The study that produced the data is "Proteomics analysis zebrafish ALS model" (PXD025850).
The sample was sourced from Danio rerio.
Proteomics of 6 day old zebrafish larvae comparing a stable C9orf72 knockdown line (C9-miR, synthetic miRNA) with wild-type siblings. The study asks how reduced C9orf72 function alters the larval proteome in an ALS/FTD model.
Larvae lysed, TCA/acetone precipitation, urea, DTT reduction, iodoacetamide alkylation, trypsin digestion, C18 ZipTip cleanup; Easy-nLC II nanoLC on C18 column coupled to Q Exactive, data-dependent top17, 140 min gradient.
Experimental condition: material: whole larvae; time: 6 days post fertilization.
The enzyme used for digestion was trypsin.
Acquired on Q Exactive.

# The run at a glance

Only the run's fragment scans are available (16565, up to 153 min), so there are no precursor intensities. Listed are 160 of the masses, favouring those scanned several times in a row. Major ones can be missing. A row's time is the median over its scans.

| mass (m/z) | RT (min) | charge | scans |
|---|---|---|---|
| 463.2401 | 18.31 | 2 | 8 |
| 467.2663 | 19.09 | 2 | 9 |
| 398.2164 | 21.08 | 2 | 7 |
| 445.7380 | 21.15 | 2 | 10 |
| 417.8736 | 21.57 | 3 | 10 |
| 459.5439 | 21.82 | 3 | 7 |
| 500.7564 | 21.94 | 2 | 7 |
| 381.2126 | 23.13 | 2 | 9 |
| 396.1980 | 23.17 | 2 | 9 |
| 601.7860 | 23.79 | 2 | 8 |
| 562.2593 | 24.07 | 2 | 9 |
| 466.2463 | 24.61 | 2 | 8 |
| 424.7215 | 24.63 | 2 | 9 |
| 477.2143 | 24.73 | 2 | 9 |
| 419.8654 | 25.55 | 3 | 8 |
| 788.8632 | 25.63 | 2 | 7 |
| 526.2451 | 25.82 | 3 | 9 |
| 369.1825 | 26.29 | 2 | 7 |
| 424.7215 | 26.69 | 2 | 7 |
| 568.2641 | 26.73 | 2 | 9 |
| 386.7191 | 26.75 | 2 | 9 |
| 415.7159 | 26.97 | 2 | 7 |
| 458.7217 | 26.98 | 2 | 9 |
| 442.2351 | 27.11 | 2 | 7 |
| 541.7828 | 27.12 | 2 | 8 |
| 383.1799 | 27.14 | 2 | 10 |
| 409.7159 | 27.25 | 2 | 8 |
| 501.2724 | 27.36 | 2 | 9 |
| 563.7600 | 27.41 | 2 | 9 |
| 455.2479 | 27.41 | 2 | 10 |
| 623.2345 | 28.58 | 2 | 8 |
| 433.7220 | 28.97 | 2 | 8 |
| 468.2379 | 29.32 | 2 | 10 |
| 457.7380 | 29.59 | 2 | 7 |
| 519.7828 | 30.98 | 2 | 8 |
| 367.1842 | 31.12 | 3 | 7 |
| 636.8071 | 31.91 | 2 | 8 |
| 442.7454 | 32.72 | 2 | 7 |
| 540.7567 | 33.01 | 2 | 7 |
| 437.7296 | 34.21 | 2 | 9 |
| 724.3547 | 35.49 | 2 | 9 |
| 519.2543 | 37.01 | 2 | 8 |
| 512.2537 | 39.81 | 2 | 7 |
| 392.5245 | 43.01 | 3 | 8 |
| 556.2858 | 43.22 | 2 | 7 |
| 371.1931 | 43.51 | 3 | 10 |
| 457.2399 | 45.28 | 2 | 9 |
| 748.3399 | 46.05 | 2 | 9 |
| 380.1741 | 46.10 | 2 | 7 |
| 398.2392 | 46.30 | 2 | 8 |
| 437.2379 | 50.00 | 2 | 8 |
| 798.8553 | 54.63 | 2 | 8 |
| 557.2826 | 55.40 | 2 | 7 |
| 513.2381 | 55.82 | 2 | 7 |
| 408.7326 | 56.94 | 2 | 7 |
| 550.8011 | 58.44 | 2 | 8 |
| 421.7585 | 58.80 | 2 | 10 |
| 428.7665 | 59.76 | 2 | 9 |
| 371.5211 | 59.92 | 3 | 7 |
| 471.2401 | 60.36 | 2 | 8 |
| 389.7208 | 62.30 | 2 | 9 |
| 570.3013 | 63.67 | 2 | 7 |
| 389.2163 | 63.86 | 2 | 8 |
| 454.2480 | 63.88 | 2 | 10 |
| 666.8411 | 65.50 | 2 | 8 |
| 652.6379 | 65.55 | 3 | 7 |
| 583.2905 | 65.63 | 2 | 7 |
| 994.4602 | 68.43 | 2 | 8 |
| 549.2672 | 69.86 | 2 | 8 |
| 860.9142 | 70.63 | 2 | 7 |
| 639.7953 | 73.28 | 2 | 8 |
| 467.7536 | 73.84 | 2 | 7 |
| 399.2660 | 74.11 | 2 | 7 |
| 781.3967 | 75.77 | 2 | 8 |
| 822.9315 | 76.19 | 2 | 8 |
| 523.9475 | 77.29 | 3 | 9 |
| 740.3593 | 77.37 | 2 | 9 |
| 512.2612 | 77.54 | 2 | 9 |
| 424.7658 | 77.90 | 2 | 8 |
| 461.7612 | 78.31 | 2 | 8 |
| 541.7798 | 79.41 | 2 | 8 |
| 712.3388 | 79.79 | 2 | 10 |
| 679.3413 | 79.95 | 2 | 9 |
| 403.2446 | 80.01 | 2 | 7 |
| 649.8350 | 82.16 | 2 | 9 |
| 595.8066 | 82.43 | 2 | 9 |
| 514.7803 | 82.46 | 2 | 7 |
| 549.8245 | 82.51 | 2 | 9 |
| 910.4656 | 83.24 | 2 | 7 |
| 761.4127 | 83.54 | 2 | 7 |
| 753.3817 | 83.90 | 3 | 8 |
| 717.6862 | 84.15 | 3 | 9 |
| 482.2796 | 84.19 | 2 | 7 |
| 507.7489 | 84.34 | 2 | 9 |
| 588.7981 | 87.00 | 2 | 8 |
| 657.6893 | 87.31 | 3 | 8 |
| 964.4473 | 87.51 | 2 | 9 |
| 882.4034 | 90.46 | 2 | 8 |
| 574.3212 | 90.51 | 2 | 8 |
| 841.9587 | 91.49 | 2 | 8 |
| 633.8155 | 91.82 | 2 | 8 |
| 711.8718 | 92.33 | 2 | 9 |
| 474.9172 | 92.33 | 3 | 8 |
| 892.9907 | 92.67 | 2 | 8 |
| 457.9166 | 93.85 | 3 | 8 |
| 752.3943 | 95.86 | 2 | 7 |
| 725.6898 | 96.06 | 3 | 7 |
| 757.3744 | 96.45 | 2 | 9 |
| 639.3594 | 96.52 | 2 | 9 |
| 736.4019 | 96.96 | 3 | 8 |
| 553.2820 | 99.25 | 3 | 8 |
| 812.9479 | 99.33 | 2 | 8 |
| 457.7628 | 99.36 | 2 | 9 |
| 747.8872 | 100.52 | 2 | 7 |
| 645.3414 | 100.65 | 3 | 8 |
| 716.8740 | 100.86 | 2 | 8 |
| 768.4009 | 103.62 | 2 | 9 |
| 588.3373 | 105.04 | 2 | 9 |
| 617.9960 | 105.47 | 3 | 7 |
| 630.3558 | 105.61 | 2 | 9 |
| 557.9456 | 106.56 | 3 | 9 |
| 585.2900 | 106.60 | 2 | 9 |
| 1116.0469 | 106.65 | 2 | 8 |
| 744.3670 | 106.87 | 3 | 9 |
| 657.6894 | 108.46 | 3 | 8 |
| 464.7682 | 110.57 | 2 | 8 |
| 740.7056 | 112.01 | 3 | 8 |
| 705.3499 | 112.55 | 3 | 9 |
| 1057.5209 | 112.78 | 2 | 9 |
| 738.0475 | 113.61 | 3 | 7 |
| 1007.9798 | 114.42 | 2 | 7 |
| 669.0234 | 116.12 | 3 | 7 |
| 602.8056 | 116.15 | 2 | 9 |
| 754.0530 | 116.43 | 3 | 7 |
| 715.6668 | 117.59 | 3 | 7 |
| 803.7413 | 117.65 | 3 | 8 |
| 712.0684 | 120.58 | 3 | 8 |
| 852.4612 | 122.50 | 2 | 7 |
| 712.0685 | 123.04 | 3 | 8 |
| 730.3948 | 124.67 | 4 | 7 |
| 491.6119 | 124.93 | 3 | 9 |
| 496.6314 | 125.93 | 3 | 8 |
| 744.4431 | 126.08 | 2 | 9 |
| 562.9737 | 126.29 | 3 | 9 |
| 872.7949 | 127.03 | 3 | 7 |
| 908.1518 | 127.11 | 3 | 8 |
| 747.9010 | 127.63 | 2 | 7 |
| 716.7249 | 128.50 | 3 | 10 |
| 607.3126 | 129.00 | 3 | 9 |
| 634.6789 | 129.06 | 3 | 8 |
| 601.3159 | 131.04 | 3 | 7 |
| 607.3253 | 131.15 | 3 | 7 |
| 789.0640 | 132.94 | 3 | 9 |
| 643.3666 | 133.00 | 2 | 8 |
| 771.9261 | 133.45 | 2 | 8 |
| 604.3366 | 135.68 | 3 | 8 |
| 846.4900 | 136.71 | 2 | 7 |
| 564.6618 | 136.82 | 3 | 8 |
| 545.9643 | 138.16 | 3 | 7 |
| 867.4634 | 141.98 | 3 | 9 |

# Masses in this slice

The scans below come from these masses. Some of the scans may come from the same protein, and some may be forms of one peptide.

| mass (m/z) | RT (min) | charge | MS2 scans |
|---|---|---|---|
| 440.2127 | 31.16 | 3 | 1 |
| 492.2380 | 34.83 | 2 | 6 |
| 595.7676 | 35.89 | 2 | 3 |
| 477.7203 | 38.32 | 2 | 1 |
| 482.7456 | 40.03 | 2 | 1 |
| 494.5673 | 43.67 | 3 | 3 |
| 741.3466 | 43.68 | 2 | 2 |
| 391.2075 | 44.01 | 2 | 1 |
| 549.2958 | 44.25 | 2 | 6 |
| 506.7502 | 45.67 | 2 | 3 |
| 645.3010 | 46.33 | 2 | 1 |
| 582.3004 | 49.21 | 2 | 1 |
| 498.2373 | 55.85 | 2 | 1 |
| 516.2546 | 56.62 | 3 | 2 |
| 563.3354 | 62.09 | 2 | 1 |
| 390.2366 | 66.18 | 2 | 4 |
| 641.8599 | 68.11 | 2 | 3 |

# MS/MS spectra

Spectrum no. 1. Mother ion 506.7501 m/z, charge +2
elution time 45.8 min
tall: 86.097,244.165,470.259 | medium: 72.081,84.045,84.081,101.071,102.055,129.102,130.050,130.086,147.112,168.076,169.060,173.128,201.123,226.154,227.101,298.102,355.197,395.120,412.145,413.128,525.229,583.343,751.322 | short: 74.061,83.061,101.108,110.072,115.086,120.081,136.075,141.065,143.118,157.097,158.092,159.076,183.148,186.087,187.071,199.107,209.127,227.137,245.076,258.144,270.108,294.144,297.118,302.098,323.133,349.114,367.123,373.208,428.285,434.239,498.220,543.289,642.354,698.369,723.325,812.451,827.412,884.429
Plausible peptides:
1. QGEDIPEPK: 0.99
Protein: Myomesin 2a (myom2a, E7EYE1)
Annotated peaks: imm. E-H2O = 84.045 | imm. K-NH3 = 84.081 | imm. L/I = 86.097 | a1 = 101.071 | imm. K = 101.108 | imm. E = 102.055 | y1-H2O = 129.102 | y1-NH3 = 130.086 | y1 = 147.112 | a2 = 158.092 | GE-CO internal = 159.076 | b2-H2O = 168.076 | b2-NH3 = 169.060 | b2 = 186.087 | GE internal = 187.071 | PE-CO internal = 199.107 | y2-H2O = 226.154 | PE internal = 227.101 | y2-NH3 = 227.137 | y2 = 244.165 | ED internal = 245.076 | b3-H2O = 297.118 | b3-NH3 = 298.102 | GED internal = 302.098 | y3-H2O = 355.197 | y3 = 373.208 | b4-H2O = 412.145 | b4-NH3 = 413.128 | y4 = 470.259 | b5-H2O = 525.229 | y5 = 583.343 | y6 = 698.369 | b7-H2O = 751.322 | y7 = 827.412 | y8 = 884.429

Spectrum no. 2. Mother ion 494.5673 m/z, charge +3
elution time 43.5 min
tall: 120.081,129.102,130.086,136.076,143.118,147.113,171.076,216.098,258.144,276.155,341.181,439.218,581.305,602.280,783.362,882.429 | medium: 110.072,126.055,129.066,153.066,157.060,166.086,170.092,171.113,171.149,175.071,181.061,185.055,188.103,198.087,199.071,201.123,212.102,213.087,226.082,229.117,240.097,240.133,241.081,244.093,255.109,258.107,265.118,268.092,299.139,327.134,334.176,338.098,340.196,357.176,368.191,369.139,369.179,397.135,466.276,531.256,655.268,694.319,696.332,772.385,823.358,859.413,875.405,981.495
Plausible peptides:
1. NEQEVVSDDRYK: 0.99
Protein: Myomesin 2a (myom2a, E7EYE1)
Annotated peaks: y1-H2O = 129.102 | y1-NH3 = 130.086 | imm. Y = 136.076 | y1 = 147.113 | a2 = 216.098 | b2-H2O = 226.082 | b2 = 244.093 | QEV internal = 357.176 | y3 = 466.276 | y4 = 581.305 | y5 = 696.332 | y6 = 783.362 | y7 = 882.429 | y8 = 981.495

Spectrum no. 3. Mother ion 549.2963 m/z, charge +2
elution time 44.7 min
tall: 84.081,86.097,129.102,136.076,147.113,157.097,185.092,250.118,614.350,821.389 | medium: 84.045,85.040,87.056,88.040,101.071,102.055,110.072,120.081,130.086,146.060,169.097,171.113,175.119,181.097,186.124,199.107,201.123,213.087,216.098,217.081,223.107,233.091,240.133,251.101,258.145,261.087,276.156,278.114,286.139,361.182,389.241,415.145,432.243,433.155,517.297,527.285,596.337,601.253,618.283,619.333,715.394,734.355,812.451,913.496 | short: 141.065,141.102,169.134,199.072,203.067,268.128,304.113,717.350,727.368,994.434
Plausible peptides:
1. SPTPTPPSSVK: 0.99
Protein: Myomesin 2a (myom2a, E7EYE1)
Annotated peaks: imm. K-NH3 = 84.081 | y1-H2O = 129.102 | y1-NH3 = 130.086 | y1 = 147.113 | a2 = 157.097 | b2 = 185.092 | a3 = 258.145 | b3-H2O = 268.128 | b3 = 286.139 | y5 = 517.297 | y6-H2O = 596.337 | y6 = 614.350 | y7 = 715.394 | y8 = 812.451 | y9 = 913.496

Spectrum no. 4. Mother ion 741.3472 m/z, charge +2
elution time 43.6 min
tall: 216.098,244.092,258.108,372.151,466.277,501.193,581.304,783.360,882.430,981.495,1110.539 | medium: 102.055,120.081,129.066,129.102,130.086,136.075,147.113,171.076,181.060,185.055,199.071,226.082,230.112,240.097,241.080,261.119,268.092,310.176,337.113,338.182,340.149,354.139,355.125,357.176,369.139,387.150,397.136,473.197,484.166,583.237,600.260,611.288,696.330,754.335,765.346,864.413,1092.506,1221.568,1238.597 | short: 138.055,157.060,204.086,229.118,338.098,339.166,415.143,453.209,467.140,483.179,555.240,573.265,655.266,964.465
The same neutral mass as scan 2, in a different charge state and at about the same time. Recurring here: scan 2's b2, y1, y3, y4, y5, y6, y7 and y8.
Plausible peptides:
1. NEQEVVSDDRYK: 0.99
Protein: Myomesin 2a (myom2a, E7EYE1)
Annotated peaks: imm. E = 102.055 | y1-H2O = 129.102 | y1-NH3 = 130.086 | imm. Y = 136.075 | y1 = 147.113 | a2 = 216.098 | b2-H2O = 226.082 | EV internal = 229.118 | EQ-CO internal = 230.112 | EQ-H2O internal = 240.097 | b2 = 244.092 | EQ internal = 258.108 | y2 = 310.176 | QEV-H2O internal = 339.166 | b3-H2O = 354.139 | b3-NH3 = 355.125 | QEV internal = 357.176 | EQE-H2O internal = 369.139 | b3 = 372.151 | EQE internal = 387.150 | y3 = 466.277 | a4 = 473.197 | b4-H2O = 483.179 | b4-NH3 = 484.166 | b4 = 501.193 | y4 = 581.304 | b5-NH3 = 583.237 | b5 = 600.260 | y10-NH3++ = 611.288 | y5 = 696.330 | y6-H2O = 765.346 | y6 = 783.360 | y7-H2O = 864.413 | y7 = 882.430 | y8-NH3 = 964.465 | y8 = 981.495 | y9 = 1110.539 | y10-NH3 = 1221.568 | y10 = 1238.597

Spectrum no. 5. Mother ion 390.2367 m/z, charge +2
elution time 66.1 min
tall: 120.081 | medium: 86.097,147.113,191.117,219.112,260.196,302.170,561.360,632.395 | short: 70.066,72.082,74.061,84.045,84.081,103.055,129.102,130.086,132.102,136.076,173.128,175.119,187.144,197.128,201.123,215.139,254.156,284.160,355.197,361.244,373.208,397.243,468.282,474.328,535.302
Plausible peptides:
1. FASLTIK: 0.99
Protein: Myomesin 2a (myom2a, E7EYE1)
Annotated peaks: imm. T = 74.061 | imm. K-NH3 = 84.081 | imm. L/I = 86.097 | imm. F = 120.081 | y1-H2O = 129.102 | y1-NH3 = 130.086 | y1 = 147.113 | SL-CO internal = 173.128 | LT-CO internal = 187.144 | a2 = 191.117 | LT-H2O internal = 197.128 | SL internal = 201.123 | LT internal = 215.139 | b2 = 219.112 | y2 = 260.196 | SLT-H2O internal = 284.160 | SLT internal = 302.170 | y3 = 361.244 | ASLT internal = 373.208 | y4 = 474.328 | y5 = 561.360 | y6 = 632.395

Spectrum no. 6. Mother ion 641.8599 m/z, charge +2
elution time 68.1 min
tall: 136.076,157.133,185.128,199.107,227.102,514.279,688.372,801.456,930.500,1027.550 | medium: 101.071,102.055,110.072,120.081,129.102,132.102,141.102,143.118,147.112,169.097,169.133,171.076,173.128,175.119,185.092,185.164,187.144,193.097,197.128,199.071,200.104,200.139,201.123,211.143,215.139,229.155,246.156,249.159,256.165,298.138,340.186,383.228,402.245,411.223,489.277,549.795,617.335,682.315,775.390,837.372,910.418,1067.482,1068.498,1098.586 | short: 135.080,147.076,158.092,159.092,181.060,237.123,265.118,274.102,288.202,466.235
Plausible peptides:
1. ALAPELAQSNIR: 0.99
Protein: Dehydrogenase/reductase (SDR family) member 4 (dhrs4, F1Q8N0)
Annotated peaks: imm. Q = 101.071 | imm. E = 102.055 | AP-CO internal = 141.102 | a2 = 157.133 | y1-NH3 = 158.092 | AP internal = 169.097 | y1 = 175.119 | b2 = 185.128 | PE-CO internal = 199.107 | AQ internal = 200.104 | PE internal = 227.102 | b3 = 256.165 | y2 = 288.202 | APE internal = 298.138 | PEL internal = 340.186 | y3 = 402.245 | LAPE internal = 411.223 | y4 = 489.277 | y9++ = 514.279 | y10++ = 549.795 | y5 = 617.335 | y6 = 688.372 | y7 = 801.456 | y8 = 930.500 | y9 = 1027.550 | y10 = 1098.586

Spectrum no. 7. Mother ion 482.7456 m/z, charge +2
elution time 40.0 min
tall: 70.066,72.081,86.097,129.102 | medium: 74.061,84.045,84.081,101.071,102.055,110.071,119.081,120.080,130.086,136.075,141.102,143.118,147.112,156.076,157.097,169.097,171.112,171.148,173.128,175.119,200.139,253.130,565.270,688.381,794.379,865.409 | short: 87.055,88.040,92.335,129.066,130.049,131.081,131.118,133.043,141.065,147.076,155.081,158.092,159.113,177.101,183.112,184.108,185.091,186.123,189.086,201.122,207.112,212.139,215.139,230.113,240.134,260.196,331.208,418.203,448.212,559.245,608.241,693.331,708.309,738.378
Plausible peptides:
1. VATQFQDR: 0.99
Protein: Protein disulfide-isomerase (pdia7, Q6NXB9)
Annotated peaks: imm. V = 72.081 | imm. T = 74.061 | imm. Q-NH3 = 84.045 | imm. D = 88.040 | imm. Q = 101.071 | imm. F = 120.080 | a2 = 143.118 | y1-NH3 = 158.092 | b2 = 171.112 | y1 = 175.119 | y3 = 418.203 | y4 = 565.270 | y5 = 693.331 | y6 = 794.379 | y7 = 865.409

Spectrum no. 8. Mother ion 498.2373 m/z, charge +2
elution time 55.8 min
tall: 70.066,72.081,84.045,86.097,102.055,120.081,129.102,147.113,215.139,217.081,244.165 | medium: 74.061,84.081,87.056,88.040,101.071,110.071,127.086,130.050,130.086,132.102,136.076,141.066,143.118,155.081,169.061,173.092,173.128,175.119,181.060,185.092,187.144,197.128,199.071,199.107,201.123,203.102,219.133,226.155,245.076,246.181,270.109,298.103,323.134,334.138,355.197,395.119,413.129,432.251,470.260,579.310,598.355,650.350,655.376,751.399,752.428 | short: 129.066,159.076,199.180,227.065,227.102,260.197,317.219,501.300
Against scan 1, this peptide measures about 17.03 Da lighter. Recurring here: that scan's y1, y2 and y4. Shifted by that mass: that scan's b2 to 169.061.
Plausible peptides:
1. (pyro)-QGEDIPEPK: 0.99
Protein: Myomesin 2a (myom2a, E7EYE1)
Annotated peaks: imm. P = 70.066 | a1 = 84.045 | imm. K-NH3 = 84.081 | imm. L/I = 86.097 | imm. D = 88.040 | imm. Q = 101.071 | imm. E = 102.055 | y1-H2O = 129.102 | y1-NH3 = 130.086 | a2 = 141.066 | y1 = 147.113 | b2 = 169.061 | y2-H2O = 226.155 | y2 = 244.165 | a3 = 270.109 | b3 = 298.103 | y3-H2O = 355.197 | b4-H2O = 395.119 | b4 = 413.129 | y4 = 470.260

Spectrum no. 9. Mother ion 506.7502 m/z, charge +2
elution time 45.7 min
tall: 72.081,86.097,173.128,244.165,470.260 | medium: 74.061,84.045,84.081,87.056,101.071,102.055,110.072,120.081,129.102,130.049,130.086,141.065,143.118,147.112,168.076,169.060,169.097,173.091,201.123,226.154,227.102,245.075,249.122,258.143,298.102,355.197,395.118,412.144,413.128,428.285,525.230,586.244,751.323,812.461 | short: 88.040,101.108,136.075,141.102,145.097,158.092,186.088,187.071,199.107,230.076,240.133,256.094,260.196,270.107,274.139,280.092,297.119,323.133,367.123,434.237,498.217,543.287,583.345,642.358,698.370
Same precursor as scan 1 and at about the same time. The peaks in common include that scan's b2, y1, y2, y4, y5 and y6.
Plausible peptides:
1. QGEDIPEPK: 0.99
Protein: Myomesin 2a (myom2a, E7EYE1)
Annotated peaks: imm. E-H2O = 84.045 | imm. K-NH3 = 84.081 | imm. L/I = 86.097 | imm. D = 88.040 | a1 = 101.071 | imm. K = 101.108 | imm. E = 102.055 | y1-H2O = 129.102 | y1-NH3 = 130.086 | y1 = 147.112 | a2 = 158.092 | b2-H2O = 168.076 | b2-NH3 = 169.060 | b2 = 186.088 | GE internal = 187.071 | PE-CO internal = 199.107 | y2-H2O = 226.154 | PE internal = 227.102 | y2 = 244.165 | ED internal = 245.075 | b3-H2O = 297.119 | b3-NH3 = 298.102 | y3-H2O = 355.197 | b4-H2O = 412.144 | b4-NH3 = 413.128 | y4 = 470.260 | b5-H2O = 525.230 | y5 = 583.345 | y6 = 698.370 | b7-H2O = 751.323

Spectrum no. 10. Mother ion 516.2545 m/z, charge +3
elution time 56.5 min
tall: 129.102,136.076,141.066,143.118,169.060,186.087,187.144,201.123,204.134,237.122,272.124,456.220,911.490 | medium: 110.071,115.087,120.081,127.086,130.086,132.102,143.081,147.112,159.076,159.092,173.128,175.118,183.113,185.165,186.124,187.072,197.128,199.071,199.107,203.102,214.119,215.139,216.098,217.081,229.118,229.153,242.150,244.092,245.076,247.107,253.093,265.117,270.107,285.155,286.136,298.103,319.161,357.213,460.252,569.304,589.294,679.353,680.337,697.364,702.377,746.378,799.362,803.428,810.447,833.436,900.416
Plausible peptides:
1. ANEGTYTIQIHDGK: 0.99
Protein: Myomesin 2a (myom2a, E7EYE1)
Annotated peaks: imm. H = 110.071 | y1-H2O = 129.102 | y1-NH3 = 130.086 | imm. Y = 136.076 | y1 = 147.112 | b2-NH3 = 169.060 | b2 = 186.087 | y2-H2O = 186.124 | y2 = 204.134 | y5++ = 285.155 | b3-NH3 = 298.103 | y3 = 319.161 | y4 = 456.220 | y5 = 569.304 | y6-H2O = 679.353 | y6-NH3 = 680.337 | y6 = 697.364 | y7 = 810.447 | y8 = 911.490

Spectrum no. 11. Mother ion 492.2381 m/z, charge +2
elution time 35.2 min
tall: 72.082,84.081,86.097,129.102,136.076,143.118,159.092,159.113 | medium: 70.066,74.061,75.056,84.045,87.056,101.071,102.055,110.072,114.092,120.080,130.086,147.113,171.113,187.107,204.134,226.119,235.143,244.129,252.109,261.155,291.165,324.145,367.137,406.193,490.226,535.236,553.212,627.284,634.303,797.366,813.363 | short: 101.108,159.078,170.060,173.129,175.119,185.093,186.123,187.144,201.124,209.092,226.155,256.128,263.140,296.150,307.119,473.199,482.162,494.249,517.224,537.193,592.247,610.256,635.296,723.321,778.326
Plausible peptides:
1. SVYVEDSGK: 0.99
Protein: Myomesin 2a (myom2a, E7EYE1)
Annotated peaks: imm. V = 72.082 | imm. E-H2O = 84.045 | imm. K-NH3 = 84.081 | imm. K = 101.108 | imm. E = 102.055 | y1-H2O = 129.102 | y1-NH3 = 130.086 | imm. Y = 136.076 | y1 = 147.113 | a2 = 159.113 | y2-H2O = 186.123 | b2 = 187.107 | y2 = 204.134 | y3 = 291.165 | y4 = 406.193 | y5-H2O = 517.224 | y5 = 535.236 | y6 = 634.303 | y7 = 797.366

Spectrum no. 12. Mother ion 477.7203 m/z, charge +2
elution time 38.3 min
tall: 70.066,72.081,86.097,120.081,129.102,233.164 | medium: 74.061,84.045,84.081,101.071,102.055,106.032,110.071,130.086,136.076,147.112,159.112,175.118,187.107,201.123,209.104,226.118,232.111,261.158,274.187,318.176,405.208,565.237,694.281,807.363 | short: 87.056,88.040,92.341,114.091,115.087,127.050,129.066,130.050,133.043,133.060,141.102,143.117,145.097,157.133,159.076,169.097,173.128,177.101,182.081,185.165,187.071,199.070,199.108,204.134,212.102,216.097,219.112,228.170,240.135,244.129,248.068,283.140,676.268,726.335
Plausible peptides:
1. FLEC(cam)SGNK: 0.99
Protein: Si:dkey-251i10.2 (si:dkey-251i10.2, A2CEY7)
Annotated peaks: imm. E-H2O = 84.045 | imm. K-NH3 = 84.081 | imm. L/I = 86.097 | imm. N = 87.056 | imm. E = 102.055 | imm. F = 120.081 | y1-H2O = 129.102 | y1-NH3 = 130.086 | imm. C(cam) = 133.043 | y1 = 147.112 | a2 = 233.164 | y2-NH3 = 244.129 | C(cam)S internal = 248.068 | b2 = 261.158 | y3 = 318.176 | y4 = 405.208 | y5 = 565.237 | b6-H2O = 676.268 | b6 = 694.281 | y7 = 807.363

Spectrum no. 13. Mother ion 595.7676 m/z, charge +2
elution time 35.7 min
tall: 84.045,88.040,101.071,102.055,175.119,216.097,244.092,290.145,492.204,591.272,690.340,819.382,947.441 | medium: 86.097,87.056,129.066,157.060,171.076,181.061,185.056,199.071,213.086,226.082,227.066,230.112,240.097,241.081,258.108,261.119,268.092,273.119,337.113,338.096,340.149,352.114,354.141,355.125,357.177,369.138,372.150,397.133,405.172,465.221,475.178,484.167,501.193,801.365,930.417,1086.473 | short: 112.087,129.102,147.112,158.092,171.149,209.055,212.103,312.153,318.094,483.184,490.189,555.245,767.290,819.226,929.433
Compared with scan 4, this peptide measures about 291.16 Da lighter. Recurring here: scan 4's b2, b3 and b4. Shifted by that mass: that scan's y3 to 175.119 (y1 here), y4 to 290.145 (y2 here), y5 to 405.172 (y3 here), y6 to 492.204 (y4 here), y7 to 591.272 (y5 here).
Plausible peptides:
1. NEQEVVSDDR: 0.99
Protein: Myomesin 2a (myom2a, E7EYE1)
Annotated peaks: imm. E-H2O = 84.045 | a1 = 87.056 | imm. D = 88.040 | imm. Q = 101.071 | imm. E = 102.055 | imm. R-NH3 = 112.087 | y1-NH3 = 158.092 | y1 = 175.119 | a2 = 216.097 | b2-H2O = 226.082 | b2-NH3 = 227.066 | EQ-CO internal = 230.112 | EQ-H2O internal = 240.097 | b2 = 244.092 | EQ internal = 258.108 | y2-NH3 = 273.119 | y2 = 290.145 | SDD internal = 318.094 | b3-H2O = 354.141 | b3-NH3 = 355.125 | QEV internal = 357.177 | b3 = 372.150 | y3 = 405.172 | y8-H2O++ = 465.221 | y4-NH3 = 475.178 | b4-H2O = 483.184 | b4-NH3 = 484.167 | y4 = 492.204 | b4 = 501.193 | y5 = 591.272 | y6 = 690.340 | y7-H2O = 801.365 | y7 = 819.382 | y8-H2O = 929.433 | y8-NH3 = 930.417 | y8 = 947.441

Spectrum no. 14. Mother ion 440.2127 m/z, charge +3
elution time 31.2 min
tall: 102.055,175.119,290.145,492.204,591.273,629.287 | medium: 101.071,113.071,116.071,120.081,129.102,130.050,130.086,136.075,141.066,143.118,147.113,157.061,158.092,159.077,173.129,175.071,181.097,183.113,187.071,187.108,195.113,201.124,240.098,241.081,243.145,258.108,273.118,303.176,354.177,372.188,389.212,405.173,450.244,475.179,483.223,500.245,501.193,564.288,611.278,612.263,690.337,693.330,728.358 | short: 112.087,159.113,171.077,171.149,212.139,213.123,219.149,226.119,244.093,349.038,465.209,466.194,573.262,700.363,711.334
Against scan 13, this peptide measures about 128.10 Da heavier. The peaks in common include that scan's y1, y2, y3, y4, y5 and y6. Shifted by that mass: that scan's b2 to 372.188 (b3 here), b3 to 500.245 (b4 here), b4 to 629.287 (b5 here).
Plausible peptides:
1. KNEQEVVSDDR: 0.99
Protein: Myomesin 2a (myom2a, E7EYE1)
Annotated peaks: imm. Q = 101.071 | imm. E = 102.055 | imm. R-NH3 = 112.087 | b2-H2O++ = 113.071 | y1-NH3 = 158.092 | VS-CO internal = 159.113 | y1 = 175.119 | VS internal = 187.108 | b2-NH3 = 226.119 | EQ-H2O internal = 240.098 | b2 = 243.145 | NE internal = 244.093 | EQ internal = 258.108 | y2-NH3 = 273.118 | y2 = 290.145 | b3-H2O = 354.177 | b3 = 372.188 | y3 = 405.173 | y4-NH3 = 475.179 | b4-NH3 = 483.223 | y4 = 492.204 | b4 = 500.245 | NEQE internal = 501.193 | y5-H2O = 573.262 | y5 = 591.273 | b5-H2O = 611.278 | b5-NH3 = 612.263 | b5 = 629.287 | y6 = 690.337 | a6 = 700.363 | b6-NH3 = 711.334 | b6 = 728.358

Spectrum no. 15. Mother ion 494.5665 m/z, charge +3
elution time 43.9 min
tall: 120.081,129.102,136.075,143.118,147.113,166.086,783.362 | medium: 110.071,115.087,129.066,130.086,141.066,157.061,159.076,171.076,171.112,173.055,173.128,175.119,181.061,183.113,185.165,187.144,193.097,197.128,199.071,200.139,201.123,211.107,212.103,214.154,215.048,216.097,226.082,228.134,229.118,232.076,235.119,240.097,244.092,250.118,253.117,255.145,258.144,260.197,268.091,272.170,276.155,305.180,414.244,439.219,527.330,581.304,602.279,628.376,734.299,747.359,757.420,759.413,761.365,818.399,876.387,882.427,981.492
The same neutral mass as scan 4, at another charge and at about the same time. Shared peaks include scan 4's b2, y1, y4, y6, y7 and y8.
Plausible peptides:
1. NEQEVVSDDRYK: 0.99
Protein: Myomesin 2a (myom2a, E7EYE1)
Annotated peaks: y1-H2O = 129.102 | y1-NH3 = 130.086 | imm. Y = 136.075 | y1 = 147.113 | a2 = 216.097 | b2-H2O = 226.082 | b2 = 244.092 | y4 = 581.304 | y6 = 783.362 | y7 = 882.427 | y8 = 981.492

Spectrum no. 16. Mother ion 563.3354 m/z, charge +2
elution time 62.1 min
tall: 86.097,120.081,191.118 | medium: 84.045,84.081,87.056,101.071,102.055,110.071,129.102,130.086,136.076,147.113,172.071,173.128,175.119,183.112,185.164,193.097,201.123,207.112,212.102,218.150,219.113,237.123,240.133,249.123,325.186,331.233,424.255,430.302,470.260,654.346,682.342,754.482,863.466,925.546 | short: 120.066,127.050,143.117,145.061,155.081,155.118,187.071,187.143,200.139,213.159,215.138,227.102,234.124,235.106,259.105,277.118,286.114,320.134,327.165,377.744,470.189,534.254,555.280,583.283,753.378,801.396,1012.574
Plausible peptides:
1. LSGNPNIVIAK: 0.99
Protein: Protein disulfide-isomerase (pdia7, Q6NXB9)
Annotated peaks: imm. K-NH3 = 84.081 | imm. L/I = 86.097 | imm. N = 87.056 | y1-H2O = 129.102 | y1-NH3 = 130.086 | y1 = 147.113 | a2 = 173.128 | b2-H2O = 183.112 | y2-H2O = 200.139 | b2 = 201.123 | y2 = 218.150 | b3-H2O = 240.133 | SGN internal = 259.105 | PNI internal = 325.186 | y3 = 331.233 | y7++ = 377.744 | PNIV internal = 424.255 | y4 = 430.302 | b6 = 583.283 | y7 = 754.482 | y9 = 925.546 | y10 = 1012.574

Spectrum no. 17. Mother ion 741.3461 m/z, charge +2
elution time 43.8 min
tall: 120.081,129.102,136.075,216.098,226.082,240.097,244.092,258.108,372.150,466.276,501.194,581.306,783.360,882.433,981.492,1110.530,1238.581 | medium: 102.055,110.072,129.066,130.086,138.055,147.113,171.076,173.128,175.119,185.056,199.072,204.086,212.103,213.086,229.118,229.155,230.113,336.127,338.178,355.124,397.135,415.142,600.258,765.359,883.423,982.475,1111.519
Same neutral mass as scan 15, at another charge and at about the same time. Shared peaks include that scan's b2, y1, y4, y6, y7 and y8.
Plausible peptides:
1. NEQEVVSDDRYK: 0.99
Protein: Myomesin 2a (myom2a, E7EYE1)
Annotated peaks: imm. E = 102.055 | y1-H2O = 129.102 | y1-NH3 = 130.086 | imm. Y = 136.075 | y1 = 147.113 | a2 = 216.098 | b2-H2O = 226.082 | EV internal = 229.118 | EQ-CO internal = 230.113 | EQ-H2O internal = 240.097 | b2 = 244.092 | EQ internal = 258.108 | b3-NH3 = 355.124 | b3 = 372.150 | y3 = 466.276 | b4 = 501.194 | y4 = 581.306 | b5 = 600.258 | y6-H2O = 765.359 | y6 = 783.360 | y7 = 882.433 | y8 = 981.492 | y9 = 1110.530 | y10 = 1238.581

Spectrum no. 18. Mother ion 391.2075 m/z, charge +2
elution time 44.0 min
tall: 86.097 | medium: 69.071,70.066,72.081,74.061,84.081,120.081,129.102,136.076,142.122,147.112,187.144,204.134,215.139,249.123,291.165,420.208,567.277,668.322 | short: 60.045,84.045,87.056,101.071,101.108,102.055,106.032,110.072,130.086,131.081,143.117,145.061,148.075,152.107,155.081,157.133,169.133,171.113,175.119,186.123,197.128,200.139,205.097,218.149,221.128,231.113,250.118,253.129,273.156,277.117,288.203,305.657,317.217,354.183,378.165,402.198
Plausible peptides:
1. ITFESGK: 0.99
Protein: Myomesin 2a (myom2a, E7EYE1)
Annotated peaks: imm. S = 60.045 | imm. T = 74.061 | imm. E-H2O = 84.045 | imm. K-NH3 = 84.081 | imm. L/I = 86.097 | imm. K = 101.108 | imm. E = 102.055 | imm. F = 120.081 | y1-H2O = 129.102 | y1-NH3 = 130.086 | SG internal = 145.061 | y1 = 147.112 | y2-H2O = 186.123 | a2 = 187.144 | b2-H2O = 197.128 | y2 = 204.134 | b2 = 215.139 | TF-CO internal = 221.128 | TF-H2O internal = 231.113 | TF internal = 249.123 | y3-H2O = 273.156 | FE internal = 277.117 | y3 = 291.165 | TFE internal = 378.165 | y4-H2O = 402.198 | y4 = 420.208 | y5 = 567.277 | y6 = 668.322

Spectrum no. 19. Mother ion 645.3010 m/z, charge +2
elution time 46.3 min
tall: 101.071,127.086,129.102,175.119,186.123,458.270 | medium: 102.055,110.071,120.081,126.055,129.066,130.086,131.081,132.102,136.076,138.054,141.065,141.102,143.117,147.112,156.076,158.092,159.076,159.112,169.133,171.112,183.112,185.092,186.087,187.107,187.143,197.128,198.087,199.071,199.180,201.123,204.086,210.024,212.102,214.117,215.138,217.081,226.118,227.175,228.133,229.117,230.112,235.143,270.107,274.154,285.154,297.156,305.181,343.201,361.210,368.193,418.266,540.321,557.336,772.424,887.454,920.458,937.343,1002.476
Plausible peptides:
1. ASEDDSQVPSVR: 0.99
Protein: Polypeptide N-acetylgalactosaminyltransferase 1 (galnt1, A0AC58HJP8)
Annotated peaks: imm. Q = 101.071 | imm. E = 102.055 | a2 = 131.081 | b2-H2O = 141.065 | y1-NH3 = 158.092 | b2 = 159.076 | y1 = 175.119 | b3-H2O = 270.107 | y6++ = 343.201 | y4 = 458.270 | y5 = 557.336 | y7 = 772.424 | y8 = 887.454 | y9 = 1002.476

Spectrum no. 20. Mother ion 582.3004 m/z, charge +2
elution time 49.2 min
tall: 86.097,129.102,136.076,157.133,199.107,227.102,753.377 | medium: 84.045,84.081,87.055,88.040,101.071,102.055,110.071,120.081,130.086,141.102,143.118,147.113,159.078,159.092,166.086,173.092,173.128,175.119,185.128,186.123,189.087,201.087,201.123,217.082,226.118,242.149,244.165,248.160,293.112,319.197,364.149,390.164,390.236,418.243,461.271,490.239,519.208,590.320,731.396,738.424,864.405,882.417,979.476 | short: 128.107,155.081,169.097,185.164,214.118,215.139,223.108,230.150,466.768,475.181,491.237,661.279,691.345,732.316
Plausible peptides:
1. LAPEYEAAATK: 0.99
Protein: Protein disulfide-isomerase (pdia7, Q6NXB9)
Annotated peaks: imm. E-H2O = 84.045 | imm. K-NH3 = 84.081 | imm. L/I = 86.097 | imm. E = 102.055 | y1-H2O = 129.102 | y1-NH3 = 130.086 | imm. Y = 136.076 | AP-CO internal = 141.102 | y1 = 147.113 | AT-H2O internal = 155.081 | a2 = 157.133 | AP internal = 169.097 | AT internal = 173.092 | b2 = 185.128 | PE-CO internal = 199.107 | EA internal = 201.087 | AAA internal = 214.118 | PE internal = 227.102 | y2-H2O = 230.150 | y2 = 248.160 | EY internal = 293.112 | y3 = 319.197 | YEA internal = 364.149 | PEY internal = 390.164 | y4 = 390.236 | y5 = 461.271 | y9++ = 490.239 | PEYE internal = 519.208 | PEYEAA internal = 661.279 | y7 = 753.377 | y8-H2O = 864.405 | y8 = 882.417 | y9 = 979.476

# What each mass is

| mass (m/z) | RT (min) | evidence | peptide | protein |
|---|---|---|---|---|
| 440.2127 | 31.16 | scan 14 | KNEQEVVSDDR | myom2a |
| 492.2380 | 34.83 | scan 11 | SVYVEDSGK | myom2a |
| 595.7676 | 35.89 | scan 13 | NEQEVVSDDR | myom2a |
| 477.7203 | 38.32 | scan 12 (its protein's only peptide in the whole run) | FLEC(cam)SGNK | si:dkey-251i10.2 (rests on one peptide) |
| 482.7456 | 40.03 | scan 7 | VATQFQDR | pdia7 |
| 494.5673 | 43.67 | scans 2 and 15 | NEQEVVSDDRYK | myom2a |
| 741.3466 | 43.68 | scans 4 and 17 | NEQEVVSDDRYK | myom2a |
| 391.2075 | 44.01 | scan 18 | ITFESGK | myom2a |
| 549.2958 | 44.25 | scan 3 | SPTPTPPSSVK | myom2a |
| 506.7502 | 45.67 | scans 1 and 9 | QGEDIPEPK | myom2a |
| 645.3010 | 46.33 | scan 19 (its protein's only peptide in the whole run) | ASEDDSQVPSVR | galnt1 (rests on one peptide) |
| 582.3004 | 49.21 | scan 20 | LAPEYEAAATK | pdia7 |
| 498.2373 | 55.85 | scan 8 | (pyro)-QGEDIPEPK | myom2a |
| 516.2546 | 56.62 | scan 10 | ANEGTYTIQIHDGK | myom2a |
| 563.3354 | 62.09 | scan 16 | LSGNPNIVIAK | pdia7 |
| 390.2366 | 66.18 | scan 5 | FASLTIK | myom2a |
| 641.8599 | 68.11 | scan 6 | ALAPELAQSNIR | dhrs4 |

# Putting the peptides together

- Scans 1, 2, 3, 4, 5, 8, 9, 10, 11, 13, 14, 15, 17 and 18: 9 peptides of Myomesin 2a (myom2a, E7EYE1). These scans cover residues 1059-1072, 1356-1391, 1414-1422 and 1457-1467 of its 1501 residues.
- Scans 7, 16 and 20: 3 peptides of Protein disulfide-isomerase (pdia7, Q6NXB9). These scans cover residues 55-65, 277-284 and 414-424 of its 488 residues.